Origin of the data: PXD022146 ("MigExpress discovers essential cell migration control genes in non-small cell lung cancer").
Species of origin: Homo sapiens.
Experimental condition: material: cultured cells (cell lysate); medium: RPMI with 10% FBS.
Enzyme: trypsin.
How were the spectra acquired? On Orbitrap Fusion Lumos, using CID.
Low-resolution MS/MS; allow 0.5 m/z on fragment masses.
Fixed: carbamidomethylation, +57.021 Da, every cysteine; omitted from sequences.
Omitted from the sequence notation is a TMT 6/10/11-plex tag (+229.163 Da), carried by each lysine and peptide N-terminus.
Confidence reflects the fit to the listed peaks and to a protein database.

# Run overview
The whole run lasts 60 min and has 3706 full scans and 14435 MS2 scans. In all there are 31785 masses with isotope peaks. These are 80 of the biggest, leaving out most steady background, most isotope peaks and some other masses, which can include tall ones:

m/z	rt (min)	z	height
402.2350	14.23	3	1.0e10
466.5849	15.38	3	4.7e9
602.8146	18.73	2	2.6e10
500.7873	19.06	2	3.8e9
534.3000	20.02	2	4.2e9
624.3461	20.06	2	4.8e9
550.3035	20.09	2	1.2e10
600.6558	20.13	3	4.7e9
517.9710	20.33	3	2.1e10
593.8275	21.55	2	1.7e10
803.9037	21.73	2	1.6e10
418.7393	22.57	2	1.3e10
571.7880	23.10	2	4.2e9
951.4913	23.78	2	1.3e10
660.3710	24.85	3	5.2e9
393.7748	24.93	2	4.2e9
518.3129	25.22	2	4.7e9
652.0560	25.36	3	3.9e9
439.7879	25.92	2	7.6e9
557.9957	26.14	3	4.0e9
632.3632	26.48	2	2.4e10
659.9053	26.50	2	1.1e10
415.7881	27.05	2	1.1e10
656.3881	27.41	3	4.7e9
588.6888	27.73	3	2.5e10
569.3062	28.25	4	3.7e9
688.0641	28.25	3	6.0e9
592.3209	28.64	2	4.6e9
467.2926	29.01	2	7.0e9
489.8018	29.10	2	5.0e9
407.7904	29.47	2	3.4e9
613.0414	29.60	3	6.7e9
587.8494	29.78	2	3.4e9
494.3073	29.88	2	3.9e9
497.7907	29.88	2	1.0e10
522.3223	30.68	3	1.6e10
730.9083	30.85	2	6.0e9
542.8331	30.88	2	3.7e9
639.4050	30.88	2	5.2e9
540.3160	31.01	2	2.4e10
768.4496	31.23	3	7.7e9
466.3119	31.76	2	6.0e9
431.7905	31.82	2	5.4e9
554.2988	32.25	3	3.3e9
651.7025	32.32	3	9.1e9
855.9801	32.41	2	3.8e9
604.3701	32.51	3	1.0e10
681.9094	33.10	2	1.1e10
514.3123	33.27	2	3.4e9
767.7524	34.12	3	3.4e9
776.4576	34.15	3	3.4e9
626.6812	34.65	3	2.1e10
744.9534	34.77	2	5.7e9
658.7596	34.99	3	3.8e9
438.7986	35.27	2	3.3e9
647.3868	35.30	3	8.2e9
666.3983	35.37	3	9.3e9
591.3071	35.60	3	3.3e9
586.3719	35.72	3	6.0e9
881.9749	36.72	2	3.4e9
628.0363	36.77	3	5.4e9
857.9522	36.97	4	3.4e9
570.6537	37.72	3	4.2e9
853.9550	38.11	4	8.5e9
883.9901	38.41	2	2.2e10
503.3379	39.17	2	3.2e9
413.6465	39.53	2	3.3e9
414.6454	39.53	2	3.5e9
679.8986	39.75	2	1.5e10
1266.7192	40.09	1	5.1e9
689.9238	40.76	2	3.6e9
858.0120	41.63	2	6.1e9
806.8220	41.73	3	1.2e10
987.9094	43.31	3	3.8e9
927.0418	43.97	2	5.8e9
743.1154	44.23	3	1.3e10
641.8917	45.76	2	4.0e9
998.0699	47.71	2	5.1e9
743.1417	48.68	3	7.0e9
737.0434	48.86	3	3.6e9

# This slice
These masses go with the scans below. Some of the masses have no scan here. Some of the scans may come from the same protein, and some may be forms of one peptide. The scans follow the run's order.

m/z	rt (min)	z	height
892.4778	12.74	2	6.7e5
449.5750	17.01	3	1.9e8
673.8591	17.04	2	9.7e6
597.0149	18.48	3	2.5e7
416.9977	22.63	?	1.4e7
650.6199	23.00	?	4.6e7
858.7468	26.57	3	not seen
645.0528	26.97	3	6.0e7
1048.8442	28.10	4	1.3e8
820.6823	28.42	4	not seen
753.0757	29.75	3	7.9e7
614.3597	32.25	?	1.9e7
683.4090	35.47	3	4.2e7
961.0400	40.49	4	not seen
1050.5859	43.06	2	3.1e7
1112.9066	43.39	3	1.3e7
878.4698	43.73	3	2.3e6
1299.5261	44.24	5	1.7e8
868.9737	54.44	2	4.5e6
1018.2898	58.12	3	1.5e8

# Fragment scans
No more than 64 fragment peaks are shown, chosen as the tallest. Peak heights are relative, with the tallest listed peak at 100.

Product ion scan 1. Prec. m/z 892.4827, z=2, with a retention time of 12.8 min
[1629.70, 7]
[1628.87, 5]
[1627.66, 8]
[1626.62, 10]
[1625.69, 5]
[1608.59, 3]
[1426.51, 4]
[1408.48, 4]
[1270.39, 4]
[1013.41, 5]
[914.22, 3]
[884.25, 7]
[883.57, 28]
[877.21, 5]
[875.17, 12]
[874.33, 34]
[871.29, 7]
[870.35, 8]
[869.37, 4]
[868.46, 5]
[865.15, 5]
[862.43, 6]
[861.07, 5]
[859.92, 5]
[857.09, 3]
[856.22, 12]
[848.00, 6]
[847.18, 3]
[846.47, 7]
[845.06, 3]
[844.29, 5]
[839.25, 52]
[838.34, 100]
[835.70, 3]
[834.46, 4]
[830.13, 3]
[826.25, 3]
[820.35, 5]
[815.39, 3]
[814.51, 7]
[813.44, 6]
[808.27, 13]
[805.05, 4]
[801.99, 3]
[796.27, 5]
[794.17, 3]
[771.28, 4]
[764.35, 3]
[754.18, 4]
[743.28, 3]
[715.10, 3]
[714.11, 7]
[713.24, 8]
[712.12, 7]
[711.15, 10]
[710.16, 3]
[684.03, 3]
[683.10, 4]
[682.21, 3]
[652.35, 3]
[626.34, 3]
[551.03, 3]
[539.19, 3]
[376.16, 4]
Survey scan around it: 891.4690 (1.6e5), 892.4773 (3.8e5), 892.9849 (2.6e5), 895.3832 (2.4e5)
Fragment assignments:
- 376.16: y1
- 539.19: y2
- 626.34: y3
- 771.28: b4
- 870.35: b5
- 883.57: precursor-H2O(2+)
Suggested sequence: QRQEVCQSYK
Confidence in the match: good, 90%

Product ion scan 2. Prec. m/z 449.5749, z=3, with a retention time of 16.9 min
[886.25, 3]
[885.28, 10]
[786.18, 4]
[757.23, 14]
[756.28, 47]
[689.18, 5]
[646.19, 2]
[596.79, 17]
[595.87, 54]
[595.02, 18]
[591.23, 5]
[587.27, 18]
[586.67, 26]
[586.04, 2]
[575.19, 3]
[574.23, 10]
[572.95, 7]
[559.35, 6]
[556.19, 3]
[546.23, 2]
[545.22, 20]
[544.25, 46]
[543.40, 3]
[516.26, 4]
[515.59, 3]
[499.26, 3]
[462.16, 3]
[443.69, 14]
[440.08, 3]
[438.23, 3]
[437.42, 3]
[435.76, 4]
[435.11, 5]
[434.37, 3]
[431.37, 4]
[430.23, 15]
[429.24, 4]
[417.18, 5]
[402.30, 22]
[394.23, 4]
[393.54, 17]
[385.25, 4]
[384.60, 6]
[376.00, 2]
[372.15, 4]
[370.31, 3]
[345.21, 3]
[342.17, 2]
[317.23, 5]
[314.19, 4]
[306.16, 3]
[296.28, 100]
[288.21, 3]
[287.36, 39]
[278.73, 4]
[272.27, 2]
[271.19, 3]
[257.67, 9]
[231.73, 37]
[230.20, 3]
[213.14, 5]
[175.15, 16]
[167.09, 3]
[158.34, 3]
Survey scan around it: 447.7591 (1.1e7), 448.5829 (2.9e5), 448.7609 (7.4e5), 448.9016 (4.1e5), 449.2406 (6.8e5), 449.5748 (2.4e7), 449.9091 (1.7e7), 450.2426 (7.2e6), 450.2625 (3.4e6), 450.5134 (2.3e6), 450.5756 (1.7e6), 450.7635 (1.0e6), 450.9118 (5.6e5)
Fragment assignments:
- 175.15: y1
- 462.16: y3
- 231.73: y3(2+)
- 591.23: y4
- 296.28: y4(2+)
- 317.23: b1
- 430.23: b2
- 544.25: b3
- 756.28: b5
- 885.28: b6
- 586.67: b8(2+)
- 574.23: y4-NH3
- 402.30: y6(2+) or a2
- 431.37: b2+i
- 545.22: b3+i
- 575.19: y4-NH3+i
- 757.23: b5+i
- 886.25: b6+i
Suggested sequence: SLNPDEMRR
Confidence in the match: firm, 99%

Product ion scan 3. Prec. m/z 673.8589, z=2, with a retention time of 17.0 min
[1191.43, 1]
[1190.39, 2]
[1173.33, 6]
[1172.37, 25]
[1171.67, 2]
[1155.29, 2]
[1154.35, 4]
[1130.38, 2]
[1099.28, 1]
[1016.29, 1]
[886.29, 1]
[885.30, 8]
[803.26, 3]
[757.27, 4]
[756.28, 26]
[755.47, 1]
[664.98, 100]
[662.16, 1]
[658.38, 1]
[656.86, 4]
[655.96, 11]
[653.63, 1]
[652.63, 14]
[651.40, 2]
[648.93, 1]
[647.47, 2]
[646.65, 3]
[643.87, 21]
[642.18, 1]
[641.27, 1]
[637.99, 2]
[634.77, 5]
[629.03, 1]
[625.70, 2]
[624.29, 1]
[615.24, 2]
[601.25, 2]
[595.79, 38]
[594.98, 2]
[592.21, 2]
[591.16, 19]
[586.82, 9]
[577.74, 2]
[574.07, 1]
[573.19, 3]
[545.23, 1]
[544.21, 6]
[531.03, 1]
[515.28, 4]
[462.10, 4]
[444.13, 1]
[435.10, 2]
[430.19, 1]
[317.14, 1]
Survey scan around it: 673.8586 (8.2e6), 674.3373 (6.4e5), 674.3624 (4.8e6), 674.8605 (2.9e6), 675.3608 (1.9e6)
The same neutral mass as scan 2, at another charge and at about the same time. Shared peaks include that scan's b3, b5, b6, b8(2+), y3 and y4.
Fragment assignments:
- 462.10: y3
- 591.16: y4
- 803.26: y6
- 544.21: b3
- 756.28: b5
- 885.30: b6
- 1172.37: b8
- 586.82: b8(2+)
- 573.19: y4-H2O
- 1154.35: b8-H2O
- 664.98: precursor-H2O(2+)
- 545.23: b3+i
- 574.07: y4-H2O+i
- 592.21: y4+i
- 757.27: b5+i
- 886.29: b6+i
- 1155.29: b8-H2O+i
- 1173.33: b8+i
Suggested sequence: SLNPDEMRR
Confidence in the match: firm, 99%

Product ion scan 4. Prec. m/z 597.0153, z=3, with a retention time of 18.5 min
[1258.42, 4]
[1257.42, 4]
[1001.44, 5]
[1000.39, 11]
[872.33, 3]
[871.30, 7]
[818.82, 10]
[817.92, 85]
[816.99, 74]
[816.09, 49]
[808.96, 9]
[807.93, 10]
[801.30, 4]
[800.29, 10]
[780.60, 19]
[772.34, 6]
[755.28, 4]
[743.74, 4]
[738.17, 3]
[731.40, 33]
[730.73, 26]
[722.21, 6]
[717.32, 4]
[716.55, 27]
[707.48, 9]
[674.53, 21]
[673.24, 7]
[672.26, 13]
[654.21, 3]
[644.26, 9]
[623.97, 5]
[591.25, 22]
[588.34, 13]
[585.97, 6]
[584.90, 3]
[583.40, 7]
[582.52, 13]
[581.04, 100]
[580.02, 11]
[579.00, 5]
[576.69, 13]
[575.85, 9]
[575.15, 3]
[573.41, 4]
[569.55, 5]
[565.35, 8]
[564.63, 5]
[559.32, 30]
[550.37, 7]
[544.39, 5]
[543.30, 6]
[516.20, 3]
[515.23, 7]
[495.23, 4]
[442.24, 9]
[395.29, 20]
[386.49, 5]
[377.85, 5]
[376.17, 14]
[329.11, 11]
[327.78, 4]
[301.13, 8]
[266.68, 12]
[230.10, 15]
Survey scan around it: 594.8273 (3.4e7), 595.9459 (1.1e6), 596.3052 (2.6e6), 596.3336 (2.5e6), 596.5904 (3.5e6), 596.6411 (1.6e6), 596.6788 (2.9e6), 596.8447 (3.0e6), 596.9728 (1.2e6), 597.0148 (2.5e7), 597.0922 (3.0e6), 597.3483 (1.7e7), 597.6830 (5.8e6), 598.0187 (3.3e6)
Fragment assignments:
- 376.17: y1
- 266.68: y2(2+)
- 395.29: y4(2+)
- 495.23: y6(2+)
- 559.32: y7(2+)
- 623.97: y8(2+)
- 674.53: y9(2+)
- 731.40: y10(2+)
- 329.11: b1
- 442.24: b2
- 543.30: b3
- 672.26: b4
- 800.29: b5
- 871.30: b6
- 1000.39: b7
- 564.63: b8(2+)
- 1257.42: b9
- 707.48: b10(2+)
- 654.21: b4-H2O
- 301.13: a1
- 644.26: y3-NH3 or a4
- 591.25: precursor-H2O(3+)
- 673.24: b4+i
- 801.30: b5+i
- 872.33: b6+i
- 1001.44: b7+i
- 1258.42: b9+i
Suggested sequence: VLTEQAEQERK
Confidence in the match: firm, 99%

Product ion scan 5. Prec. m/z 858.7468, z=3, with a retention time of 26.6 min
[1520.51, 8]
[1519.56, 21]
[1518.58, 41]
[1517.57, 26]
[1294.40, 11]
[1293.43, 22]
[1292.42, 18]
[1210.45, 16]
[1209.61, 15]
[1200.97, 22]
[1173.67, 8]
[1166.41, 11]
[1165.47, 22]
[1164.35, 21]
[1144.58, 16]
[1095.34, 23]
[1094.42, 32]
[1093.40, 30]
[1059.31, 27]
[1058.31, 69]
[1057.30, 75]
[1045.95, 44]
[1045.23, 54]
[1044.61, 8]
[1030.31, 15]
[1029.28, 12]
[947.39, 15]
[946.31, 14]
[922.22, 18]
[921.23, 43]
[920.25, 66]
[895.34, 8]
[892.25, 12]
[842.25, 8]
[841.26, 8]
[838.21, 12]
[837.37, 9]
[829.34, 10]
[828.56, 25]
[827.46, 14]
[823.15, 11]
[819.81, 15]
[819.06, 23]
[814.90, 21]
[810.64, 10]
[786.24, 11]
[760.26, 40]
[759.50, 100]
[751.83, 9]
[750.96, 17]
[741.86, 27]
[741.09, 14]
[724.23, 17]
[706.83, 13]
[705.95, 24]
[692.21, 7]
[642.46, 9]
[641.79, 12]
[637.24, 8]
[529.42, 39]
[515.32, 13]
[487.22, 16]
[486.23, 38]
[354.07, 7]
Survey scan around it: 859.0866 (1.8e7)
Fragment assignments:
- 486.23: y4
- 786.24: y7
- 946.31: y8
- 1093.40: y9
- 1164.35: y10
- 1292.42: y11
- 1517.57: y13
- 759.50: y13(2+)
- 637.24: b3
- 724.23: b4
- 920.25: b6
- 1057.30: b7
- 529.42: b7(2+)
- 641.79: b9(2+)
- 705.95: b10(2+)
- 741.09: b11(2+)
- 814.90: b12(2+)
- 895.34: b13(2+)
- 1045.23: b16(2+)
- 1094.42: b17(2+)
- 1200.97: b19(2+)
- 892.25: a6
- 487.22: y4+i
- 921.23: b6+i
Suggested sequence: CSCSPVHPQQAFCNADVVIR
Confidence in the match: firm, 99%

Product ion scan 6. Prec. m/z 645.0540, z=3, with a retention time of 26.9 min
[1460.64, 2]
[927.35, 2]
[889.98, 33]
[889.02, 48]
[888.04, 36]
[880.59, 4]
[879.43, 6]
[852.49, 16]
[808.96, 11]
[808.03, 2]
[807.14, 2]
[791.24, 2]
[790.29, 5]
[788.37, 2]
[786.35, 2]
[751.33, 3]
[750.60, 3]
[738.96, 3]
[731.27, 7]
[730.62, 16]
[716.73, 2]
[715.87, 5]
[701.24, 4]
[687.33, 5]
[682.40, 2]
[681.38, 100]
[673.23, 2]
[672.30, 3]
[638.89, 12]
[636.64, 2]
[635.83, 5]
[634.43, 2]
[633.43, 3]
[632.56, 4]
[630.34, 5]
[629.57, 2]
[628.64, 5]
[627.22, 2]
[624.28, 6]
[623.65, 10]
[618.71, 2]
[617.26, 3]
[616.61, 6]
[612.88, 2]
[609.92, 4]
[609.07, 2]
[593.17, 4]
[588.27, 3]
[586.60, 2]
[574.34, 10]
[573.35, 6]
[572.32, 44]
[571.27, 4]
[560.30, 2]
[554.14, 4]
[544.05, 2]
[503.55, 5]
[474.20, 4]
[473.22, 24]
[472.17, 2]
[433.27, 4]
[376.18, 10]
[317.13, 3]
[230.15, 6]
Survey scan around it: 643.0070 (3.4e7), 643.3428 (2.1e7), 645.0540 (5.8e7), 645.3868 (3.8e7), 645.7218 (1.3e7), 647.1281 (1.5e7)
Fragment assignments:
- 376.18: y1
- 473.22: y2
- 572.32: y3
- 786.35: y5
- 715.87: y9(2+)
- 808.96: y10(2+)
- 317.13: b1
- 560.30: b3
- 790.29: b5
- 574.34: b6(2+)
- 623.65: b7(2+)
- 681.38: b8(2+)
- 1460.64: b9
- 730.62: b9(2+)
- 672.30: b8-H2O(2+)
- 638.89: precursor-H2O(3+)
- 474.20: y2+i
- 573.35: y3+i
- 791.24: b5+i
Suggested sequence: SWGTEKVDVPK
Confidence in the match: firm, 99%

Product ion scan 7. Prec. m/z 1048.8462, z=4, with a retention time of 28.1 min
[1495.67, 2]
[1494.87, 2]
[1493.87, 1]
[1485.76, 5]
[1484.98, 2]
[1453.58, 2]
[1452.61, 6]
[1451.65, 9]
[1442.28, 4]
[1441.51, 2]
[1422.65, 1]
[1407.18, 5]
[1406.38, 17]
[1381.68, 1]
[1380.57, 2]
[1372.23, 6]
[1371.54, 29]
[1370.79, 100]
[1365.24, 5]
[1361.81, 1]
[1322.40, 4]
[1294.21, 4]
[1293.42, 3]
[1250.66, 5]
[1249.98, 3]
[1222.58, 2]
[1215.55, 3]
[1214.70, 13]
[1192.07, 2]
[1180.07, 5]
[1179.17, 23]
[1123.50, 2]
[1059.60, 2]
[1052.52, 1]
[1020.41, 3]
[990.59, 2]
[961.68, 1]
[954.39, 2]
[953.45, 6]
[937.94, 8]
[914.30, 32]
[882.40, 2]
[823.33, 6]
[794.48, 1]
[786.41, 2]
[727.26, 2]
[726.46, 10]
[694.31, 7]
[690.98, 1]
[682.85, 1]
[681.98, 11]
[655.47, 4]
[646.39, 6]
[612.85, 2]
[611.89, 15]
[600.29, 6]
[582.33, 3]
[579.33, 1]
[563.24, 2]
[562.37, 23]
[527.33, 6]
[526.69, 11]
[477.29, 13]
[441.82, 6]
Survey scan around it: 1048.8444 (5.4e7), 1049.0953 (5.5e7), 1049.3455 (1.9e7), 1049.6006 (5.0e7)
Fragment assignments: no ion series assigned
Suggested sequence: unassigned

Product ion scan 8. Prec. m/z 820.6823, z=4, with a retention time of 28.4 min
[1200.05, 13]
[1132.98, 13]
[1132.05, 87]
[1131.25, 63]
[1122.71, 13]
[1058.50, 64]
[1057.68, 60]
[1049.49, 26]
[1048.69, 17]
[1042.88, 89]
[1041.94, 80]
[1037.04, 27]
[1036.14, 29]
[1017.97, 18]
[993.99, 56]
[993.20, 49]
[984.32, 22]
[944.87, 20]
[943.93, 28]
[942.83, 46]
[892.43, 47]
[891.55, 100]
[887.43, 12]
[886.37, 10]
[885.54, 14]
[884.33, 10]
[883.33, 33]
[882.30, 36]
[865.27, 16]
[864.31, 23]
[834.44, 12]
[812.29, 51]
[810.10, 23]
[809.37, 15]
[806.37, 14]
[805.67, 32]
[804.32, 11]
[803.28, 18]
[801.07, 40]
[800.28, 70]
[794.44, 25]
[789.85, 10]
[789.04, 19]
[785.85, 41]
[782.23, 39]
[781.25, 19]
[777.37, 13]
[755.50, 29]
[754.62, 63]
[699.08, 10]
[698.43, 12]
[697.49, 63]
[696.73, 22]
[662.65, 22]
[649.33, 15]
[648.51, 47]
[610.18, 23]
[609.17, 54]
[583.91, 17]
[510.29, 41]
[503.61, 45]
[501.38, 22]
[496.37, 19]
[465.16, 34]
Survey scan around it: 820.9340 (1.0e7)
Fragment assignments:
- 942.83: y11(2+)
- 993.20: y12(2+)
- 662.65: y12(3+)
- 1057.68: y13(2+)
- 1131.25: y14(2+)
- 1200.05: y15(2+)
- 800.28: y15(3+)
- 609.17: b3
- 781.25: b5
- 882.30: b6
- 510.29: b7(2+)
- 583.91: b8(2+)
- 648.51: b9(2+)
- 699.08: b10(2+)
- 1036.14: b20(3+)
- 754.62: y14(3+) or y8(2+)
- 610.18: b3+i
Suggested sequence: TYDATTHFETTCDDIKNIYKR
Confidence in the match: firm, 99%

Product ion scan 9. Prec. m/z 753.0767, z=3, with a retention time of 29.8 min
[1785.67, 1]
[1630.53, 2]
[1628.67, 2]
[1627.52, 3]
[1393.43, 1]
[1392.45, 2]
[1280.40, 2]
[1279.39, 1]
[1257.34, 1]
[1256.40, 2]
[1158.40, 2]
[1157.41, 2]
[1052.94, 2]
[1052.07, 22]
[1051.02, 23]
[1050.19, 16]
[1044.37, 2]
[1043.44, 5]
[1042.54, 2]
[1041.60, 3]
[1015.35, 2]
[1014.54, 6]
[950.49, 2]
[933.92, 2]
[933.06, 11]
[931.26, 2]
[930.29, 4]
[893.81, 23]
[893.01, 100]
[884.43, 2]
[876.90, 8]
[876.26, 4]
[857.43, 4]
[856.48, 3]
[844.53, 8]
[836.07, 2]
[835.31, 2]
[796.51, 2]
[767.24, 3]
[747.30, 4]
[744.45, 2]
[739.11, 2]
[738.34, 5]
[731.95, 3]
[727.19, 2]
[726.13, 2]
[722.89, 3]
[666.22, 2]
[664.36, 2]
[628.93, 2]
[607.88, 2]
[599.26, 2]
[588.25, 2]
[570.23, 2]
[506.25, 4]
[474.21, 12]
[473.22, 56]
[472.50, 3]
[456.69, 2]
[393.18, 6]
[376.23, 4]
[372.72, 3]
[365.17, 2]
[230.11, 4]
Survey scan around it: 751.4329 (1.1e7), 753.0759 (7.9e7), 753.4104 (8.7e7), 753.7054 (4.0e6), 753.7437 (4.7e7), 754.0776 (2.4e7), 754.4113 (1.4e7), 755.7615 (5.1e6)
Fragment assignments:
- 376.23: y1
- 473.22: y2
- 588.25: y3
- 372.72: y4(2+)
- 796.51: y11(2+)
- 876.90: y12(2+)
- 933.06: y13(2+)
- 393.18: b1
- 506.25: b2
- 767.24: b4
- 930.29: b5
- 1043.44: b6
- 1157.41: b7
- 628.93: b8(2+)
- 835.31: b11(2+)
- 893.01: b12(2+)
- 856.48: y5-NH3
- 747.30: precursor-H2O(3+)
- 474.21: y2+i
- 931.26: b5+i
- 1044.37: b6+i
- 1158.40: b7+i
Suggested sequence: YICTYINVQERDPK
Confidence in the match: firm, 99%

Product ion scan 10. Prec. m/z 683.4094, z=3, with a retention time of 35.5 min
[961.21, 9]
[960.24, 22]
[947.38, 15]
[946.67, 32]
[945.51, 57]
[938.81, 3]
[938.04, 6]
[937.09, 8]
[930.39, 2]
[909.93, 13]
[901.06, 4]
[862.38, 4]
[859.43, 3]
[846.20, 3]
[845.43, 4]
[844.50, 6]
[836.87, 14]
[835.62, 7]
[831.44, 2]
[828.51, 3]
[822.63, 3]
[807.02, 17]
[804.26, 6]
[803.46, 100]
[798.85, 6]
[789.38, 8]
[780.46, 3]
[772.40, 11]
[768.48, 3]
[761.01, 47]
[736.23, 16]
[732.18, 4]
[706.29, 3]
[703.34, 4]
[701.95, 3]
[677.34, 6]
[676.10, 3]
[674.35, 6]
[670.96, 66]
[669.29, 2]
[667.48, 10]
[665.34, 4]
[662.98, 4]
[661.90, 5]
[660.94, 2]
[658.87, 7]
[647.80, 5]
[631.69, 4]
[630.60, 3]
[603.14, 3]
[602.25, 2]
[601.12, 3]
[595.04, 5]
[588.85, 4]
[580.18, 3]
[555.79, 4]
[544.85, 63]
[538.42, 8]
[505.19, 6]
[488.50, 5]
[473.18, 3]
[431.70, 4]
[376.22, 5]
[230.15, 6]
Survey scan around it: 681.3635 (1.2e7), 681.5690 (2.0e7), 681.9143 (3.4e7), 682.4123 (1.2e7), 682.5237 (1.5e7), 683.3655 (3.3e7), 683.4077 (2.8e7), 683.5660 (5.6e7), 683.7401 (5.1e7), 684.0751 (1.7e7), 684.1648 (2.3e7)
Fragment assignments:
- 376.22: y1
- 505.19: y2
- 544.85: y5(2+)
- 780.46: y9(2+)
- 960.24: b6
- 772.40: b9(2+)
- 836.87: b10(2+)
- 961.21: b6+i
Suggested sequence: MQNELDILKEK
Confidence in the match: firm, 99%

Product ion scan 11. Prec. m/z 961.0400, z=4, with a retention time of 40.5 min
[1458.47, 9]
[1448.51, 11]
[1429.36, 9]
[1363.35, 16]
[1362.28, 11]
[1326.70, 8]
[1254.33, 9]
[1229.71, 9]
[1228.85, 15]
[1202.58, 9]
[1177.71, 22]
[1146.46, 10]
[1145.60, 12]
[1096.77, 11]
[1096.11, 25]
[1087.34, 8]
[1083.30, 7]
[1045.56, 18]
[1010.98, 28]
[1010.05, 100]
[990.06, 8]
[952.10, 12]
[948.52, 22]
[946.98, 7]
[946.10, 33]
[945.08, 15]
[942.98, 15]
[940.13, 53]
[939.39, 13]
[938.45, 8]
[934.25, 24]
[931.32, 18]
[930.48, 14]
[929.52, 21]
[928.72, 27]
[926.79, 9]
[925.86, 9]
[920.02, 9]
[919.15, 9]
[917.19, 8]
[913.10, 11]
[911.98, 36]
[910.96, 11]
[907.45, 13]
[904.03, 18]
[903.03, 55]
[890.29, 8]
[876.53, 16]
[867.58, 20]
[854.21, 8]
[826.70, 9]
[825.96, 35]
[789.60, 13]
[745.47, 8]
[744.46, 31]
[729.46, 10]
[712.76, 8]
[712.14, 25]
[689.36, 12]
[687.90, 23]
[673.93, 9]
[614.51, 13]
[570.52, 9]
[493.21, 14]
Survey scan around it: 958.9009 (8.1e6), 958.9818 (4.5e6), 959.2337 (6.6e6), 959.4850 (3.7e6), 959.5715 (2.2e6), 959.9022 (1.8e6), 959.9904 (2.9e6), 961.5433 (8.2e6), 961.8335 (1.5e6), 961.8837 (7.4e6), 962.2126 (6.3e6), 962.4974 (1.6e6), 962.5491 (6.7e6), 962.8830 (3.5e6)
Fragment assignments:
- 789.60: y11(2+)
- 1010.05: y16(2+)
- 673.93: y16(3+)
- 1045.56: y17(2+)
- 1096.11: y18(2+)
- 1177.71: y19(2+)
- 493.21: b5(2+)
- 614.51: b7(2+)
- 687.90: b8(2+)
- 744.46: b9(2+)
- 825.96: b10(2+)
- 876.53: b11(2+)
- 911.98: b12(2+)
- 1083.30: b16(2+)
- 1448.51: b23(2+)
- 928.72: y5-H2O
- 929.52: y5-H2O+i
Suggested sequence: GPEKDIEFIYTAPSSAVCGVSLDVGGKK
Confidence in the match: good, 90%

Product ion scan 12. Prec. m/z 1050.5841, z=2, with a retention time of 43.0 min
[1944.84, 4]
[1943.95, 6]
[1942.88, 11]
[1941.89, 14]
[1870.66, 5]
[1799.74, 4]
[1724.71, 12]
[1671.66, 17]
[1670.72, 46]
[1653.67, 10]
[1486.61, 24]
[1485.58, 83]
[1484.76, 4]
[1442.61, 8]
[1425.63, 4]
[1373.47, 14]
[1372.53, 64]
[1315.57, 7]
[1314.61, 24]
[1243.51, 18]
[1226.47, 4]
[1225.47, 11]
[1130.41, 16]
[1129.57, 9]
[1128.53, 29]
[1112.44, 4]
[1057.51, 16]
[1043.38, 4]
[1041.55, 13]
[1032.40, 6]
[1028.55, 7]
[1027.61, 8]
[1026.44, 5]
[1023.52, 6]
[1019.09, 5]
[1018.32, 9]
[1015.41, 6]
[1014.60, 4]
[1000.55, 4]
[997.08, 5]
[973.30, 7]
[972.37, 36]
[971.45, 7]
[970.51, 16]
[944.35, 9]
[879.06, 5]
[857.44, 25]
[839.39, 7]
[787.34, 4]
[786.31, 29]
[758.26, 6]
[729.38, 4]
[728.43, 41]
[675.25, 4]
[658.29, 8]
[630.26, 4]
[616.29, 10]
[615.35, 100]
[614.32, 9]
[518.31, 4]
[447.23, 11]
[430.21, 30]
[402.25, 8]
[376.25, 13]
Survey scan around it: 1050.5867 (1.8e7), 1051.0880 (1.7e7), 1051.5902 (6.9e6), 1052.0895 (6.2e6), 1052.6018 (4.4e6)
Fragment assignments:
- 376.25: y1
- 447.23: y2
- 518.31: y3
- 615.35: y4
- 728.43: y5
- 857.44: y6
- 970.51: y7
- 1057.51: y8
- 1128.53: y9
- 1314.61: y10
- 1442.61: y11
- 1670.72: y13
- 1799.74: y14
- 430.21: b2
- 658.29: b4
- 786.31: b5
- 972.37: b6
- 1043.38: b7
- 1130.41: b8
- 1243.51: b9
- 1372.53: b10
- 1485.58: b11
- 1653.67: b13
- 1724.71: b14
- 839.39: y6-H2O
- 1425.63: y11-NH3
- 1026.44: b7-NH3
- 1112.44: b8-H2O
- 1225.47: b9-H2O
- 402.25: a2
- 630.26: a4
- 758.26: a5
- 944.35: a6
- 1015.41: a7
- 1041.55: precursor-H2O(2+)
- 616.29: y4+i
- 729.38: y5+i
- 971.45: y7+i
- 973.30: b6+i
- 1129.57: y9+i
- 1315.57: y10+i
- 1373.47: b10+i
- 1486.61: b11+i
- 1671.66: y13+i
Suggested sequence: AEPMQWASLELPAAK
Confidence in the match: firm, 99%

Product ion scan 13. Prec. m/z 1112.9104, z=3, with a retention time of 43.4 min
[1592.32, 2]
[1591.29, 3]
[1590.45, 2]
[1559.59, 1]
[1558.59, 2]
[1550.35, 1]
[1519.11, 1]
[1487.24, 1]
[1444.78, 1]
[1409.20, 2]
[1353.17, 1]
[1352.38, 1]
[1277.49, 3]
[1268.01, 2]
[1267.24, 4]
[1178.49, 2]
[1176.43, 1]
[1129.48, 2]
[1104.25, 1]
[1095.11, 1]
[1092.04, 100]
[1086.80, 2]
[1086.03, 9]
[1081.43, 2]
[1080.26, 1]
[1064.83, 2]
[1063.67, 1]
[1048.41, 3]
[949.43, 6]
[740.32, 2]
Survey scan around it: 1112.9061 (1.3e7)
Fragment assignments:
- 1064.83: b16(2+)
- 1267.24: b19(2+)
- 1409.20: b22(2+)
Suggested sequence: AANSCTSYSGTTLNLKEFEGLLAQM(+15.99)R
Confidence in the match: tentative, 60%
Next best: another sequence or form (tentative, 40%)

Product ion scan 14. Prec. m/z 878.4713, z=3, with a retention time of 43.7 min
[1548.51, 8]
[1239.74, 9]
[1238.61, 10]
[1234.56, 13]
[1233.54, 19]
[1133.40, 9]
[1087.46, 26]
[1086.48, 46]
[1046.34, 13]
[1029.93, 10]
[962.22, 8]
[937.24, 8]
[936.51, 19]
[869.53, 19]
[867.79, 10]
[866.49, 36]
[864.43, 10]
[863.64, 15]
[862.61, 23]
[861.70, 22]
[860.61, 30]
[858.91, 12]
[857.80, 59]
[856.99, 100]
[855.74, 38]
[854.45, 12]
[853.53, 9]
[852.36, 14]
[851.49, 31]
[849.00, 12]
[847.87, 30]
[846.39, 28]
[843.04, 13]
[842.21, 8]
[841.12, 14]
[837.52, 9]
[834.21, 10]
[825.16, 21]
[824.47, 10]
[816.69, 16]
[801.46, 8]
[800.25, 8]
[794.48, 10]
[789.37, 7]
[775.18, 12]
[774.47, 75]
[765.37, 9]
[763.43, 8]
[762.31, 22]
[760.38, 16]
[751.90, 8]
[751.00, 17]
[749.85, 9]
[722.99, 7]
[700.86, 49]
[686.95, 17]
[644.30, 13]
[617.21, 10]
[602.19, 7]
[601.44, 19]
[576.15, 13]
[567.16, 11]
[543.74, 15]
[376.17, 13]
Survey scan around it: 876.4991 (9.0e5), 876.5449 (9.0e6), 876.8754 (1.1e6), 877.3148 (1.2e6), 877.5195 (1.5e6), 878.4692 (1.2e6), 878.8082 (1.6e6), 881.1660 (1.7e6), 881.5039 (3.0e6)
Fragment assignments:
- 376.17: y1
- 576.15: y3
- 762.31: y4
- 1086.48: y7
- 543.74: y7(2+)
- 1233.54: y8
- 617.21: y8(2+)
- 751.00: y11(2+)
- 794.48: y12(2+)
- 851.49: y13(2+)
- 722.99: b4
- 1046.34: b7
- 1133.40: b8
- 567.16: b8(2+)
- 644.30: b10(2+)
- 700.86: b11(2+)
- 774.47: b12(2+)
- 936.51: b15(2+)
- 1029.93: b16(2+)
- 765.37: b12-H2O(2+)
- 763.43: y4+i
- 1087.46: y7+i
- 1234.56: y8+i
Suggested sequence: SFVCHADSPGIFPVQWSLK
Confidence in the match: firm, 99%

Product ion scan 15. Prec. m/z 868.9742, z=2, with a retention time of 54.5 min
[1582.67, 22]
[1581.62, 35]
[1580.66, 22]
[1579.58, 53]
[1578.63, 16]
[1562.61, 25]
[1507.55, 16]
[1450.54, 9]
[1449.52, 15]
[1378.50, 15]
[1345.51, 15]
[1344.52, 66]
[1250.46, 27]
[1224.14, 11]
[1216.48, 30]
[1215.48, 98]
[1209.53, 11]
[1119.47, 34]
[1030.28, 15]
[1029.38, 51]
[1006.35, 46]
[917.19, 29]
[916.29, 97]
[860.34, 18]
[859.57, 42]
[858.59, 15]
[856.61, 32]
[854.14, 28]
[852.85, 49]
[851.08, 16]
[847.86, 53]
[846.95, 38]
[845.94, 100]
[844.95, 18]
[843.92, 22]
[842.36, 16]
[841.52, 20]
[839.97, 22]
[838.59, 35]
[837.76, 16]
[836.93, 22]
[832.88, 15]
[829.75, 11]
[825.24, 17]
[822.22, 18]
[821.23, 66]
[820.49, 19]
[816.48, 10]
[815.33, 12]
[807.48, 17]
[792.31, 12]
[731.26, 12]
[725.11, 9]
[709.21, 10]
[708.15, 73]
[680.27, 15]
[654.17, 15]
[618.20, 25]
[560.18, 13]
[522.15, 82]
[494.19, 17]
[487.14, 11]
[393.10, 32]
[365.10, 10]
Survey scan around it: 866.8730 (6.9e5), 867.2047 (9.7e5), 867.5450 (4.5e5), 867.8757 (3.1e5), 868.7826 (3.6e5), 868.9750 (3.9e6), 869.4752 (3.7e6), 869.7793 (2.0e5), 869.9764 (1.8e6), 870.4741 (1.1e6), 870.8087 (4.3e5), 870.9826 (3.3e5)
Fragment assignments:
- 487.14: y5
- 618.20: y6
- 731.26: y7
- 916.29: y9
- 1029.38: y10
- 1215.48: y11
- 1344.52: y12
- 393.10: b1
- 522.15: b2
- 708.15: b3
- 821.23: b4
- 1006.35: b6
- 1119.47: b7
- 1250.46: b8
- 1378.50: b10
- 1449.52: b11
- 1562.61: b12
- 365.10: a1
- 494.19: a2
- 680.27: a3
- 859.57: precursor-H2O(2+)
- 709.21: b3+i
- 822.22: b4+i
- 917.19: y9+i
- 1030.28: y10+i
- 1216.48: y11+i
- 1345.51: y12+i
- 1450.54: b11+i
Suggested sequence: YEWIGQLMGAALR
Confidence in the match: firm, 99%

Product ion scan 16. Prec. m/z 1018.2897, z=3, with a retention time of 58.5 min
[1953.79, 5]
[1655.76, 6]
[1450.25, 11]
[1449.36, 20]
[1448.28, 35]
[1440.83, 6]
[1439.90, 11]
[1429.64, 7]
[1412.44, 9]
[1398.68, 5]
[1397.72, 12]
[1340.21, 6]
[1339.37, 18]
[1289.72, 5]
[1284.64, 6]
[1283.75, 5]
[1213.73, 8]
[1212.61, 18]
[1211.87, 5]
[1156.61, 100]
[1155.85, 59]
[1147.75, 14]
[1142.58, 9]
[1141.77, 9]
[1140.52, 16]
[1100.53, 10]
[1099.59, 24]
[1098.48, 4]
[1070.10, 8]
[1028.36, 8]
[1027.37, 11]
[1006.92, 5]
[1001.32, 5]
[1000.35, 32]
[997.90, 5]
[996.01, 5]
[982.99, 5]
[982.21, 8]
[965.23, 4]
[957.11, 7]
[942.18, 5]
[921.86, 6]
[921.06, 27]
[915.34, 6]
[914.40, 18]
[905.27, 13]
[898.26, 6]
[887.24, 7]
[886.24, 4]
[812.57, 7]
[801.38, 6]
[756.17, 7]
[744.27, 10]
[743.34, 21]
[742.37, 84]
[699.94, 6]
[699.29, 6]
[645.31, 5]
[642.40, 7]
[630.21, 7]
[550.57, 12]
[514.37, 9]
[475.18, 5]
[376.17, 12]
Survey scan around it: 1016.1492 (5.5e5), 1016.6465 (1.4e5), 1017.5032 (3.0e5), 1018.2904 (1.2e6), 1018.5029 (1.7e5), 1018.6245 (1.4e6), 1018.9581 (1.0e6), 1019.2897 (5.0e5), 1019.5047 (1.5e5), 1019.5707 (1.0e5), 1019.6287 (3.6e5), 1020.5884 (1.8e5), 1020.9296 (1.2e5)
Fragment assignments:
- 376.17: y1
- 475.18: y2
- 645.31: y4
- 742.37: y5
- 1099.59: y6
- 550.57: y6(2+)
- 1283.75: y8
- 642.40: y8(2+)
- 1397.72: y9
- 699.29: y9(2+)
- 812.57: y11(2+)
- 957.11: y13(2+)
- 1070.10: y15(2+)
- 630.21: b4
- 801.38: b6
- 914.40: b7
- 1027.37: b8
- 514.37: b8(2+)
- 1140.52: b9
- 1429.64: b11
- 1655.76: b13
- 921.06: b15(2+)
- 1156.61: b17(2+)
- 1289.72: b20(2+)
- 1339.37: b21(2+)
- 1212.61: y7 or y18(2+)
- 743.34: y5+i
- 915.34: b7+i
- 1028.36: b8+i
- 1100.53: y6+i
- 1398.68: y9+i
Suggested sequence: TGLENGILLCELLNAIKPGLVK
Confidence in the match: firm, 99%

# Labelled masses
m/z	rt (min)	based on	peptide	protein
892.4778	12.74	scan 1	QRQEVCQSYK	ANXA6
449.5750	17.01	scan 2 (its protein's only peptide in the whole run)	SLNPDEMRR	KPNA1 (rests on one peptide)
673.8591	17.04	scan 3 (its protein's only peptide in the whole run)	SLNPDEMRR	KPNA1 (rests on one peptide)
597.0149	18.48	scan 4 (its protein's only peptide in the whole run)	VLTEQAEQERK	C7orf25 (rests on one peptide)
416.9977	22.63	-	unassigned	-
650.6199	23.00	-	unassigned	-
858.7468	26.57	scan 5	CSCSPVHPQQAFCNADVVIR	TIMP2
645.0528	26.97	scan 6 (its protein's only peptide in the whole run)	SWGTEKVDVPK	PUS1 (rests on one peptide)
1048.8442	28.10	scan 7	unassigned	-
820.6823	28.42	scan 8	TYDATTHFETTCDDIKNIYKR	GDI2
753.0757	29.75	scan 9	YICTYINVQERDPK	RANBP2 (or a close relative)
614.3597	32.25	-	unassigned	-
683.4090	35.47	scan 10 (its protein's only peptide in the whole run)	MQNELDILKEK	IKBIP (rests on one peptide)
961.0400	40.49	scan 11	GPEKDIEFIYTAPSSAVCGVSLDVGGKK	TIMP2
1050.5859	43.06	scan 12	AEPMQWASLELPAAK	CHORDC1
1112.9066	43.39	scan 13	AANSCTSYSGTTLNLKEFEGLLAQM(+15.99)R (uncertain)	LIMCH1, if the peptide is right
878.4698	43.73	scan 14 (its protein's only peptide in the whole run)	SFVCHADSPGIFPVQWSLK	SFMBT1 (rests on one peptide)
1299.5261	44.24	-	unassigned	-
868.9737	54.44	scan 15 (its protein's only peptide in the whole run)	YEWIGQLMGAALR	HECTD3 (rests on one peptide)
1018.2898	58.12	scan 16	TGLENGILLCELLNAIKPGLVK	LIMCH1

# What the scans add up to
- Scans 5 and 11: 2 peptides of Metalloproteinase inhibitor 2 (TIMP2, P16035). These scans cover residues 27-46 and 81-108 of its 220 residues.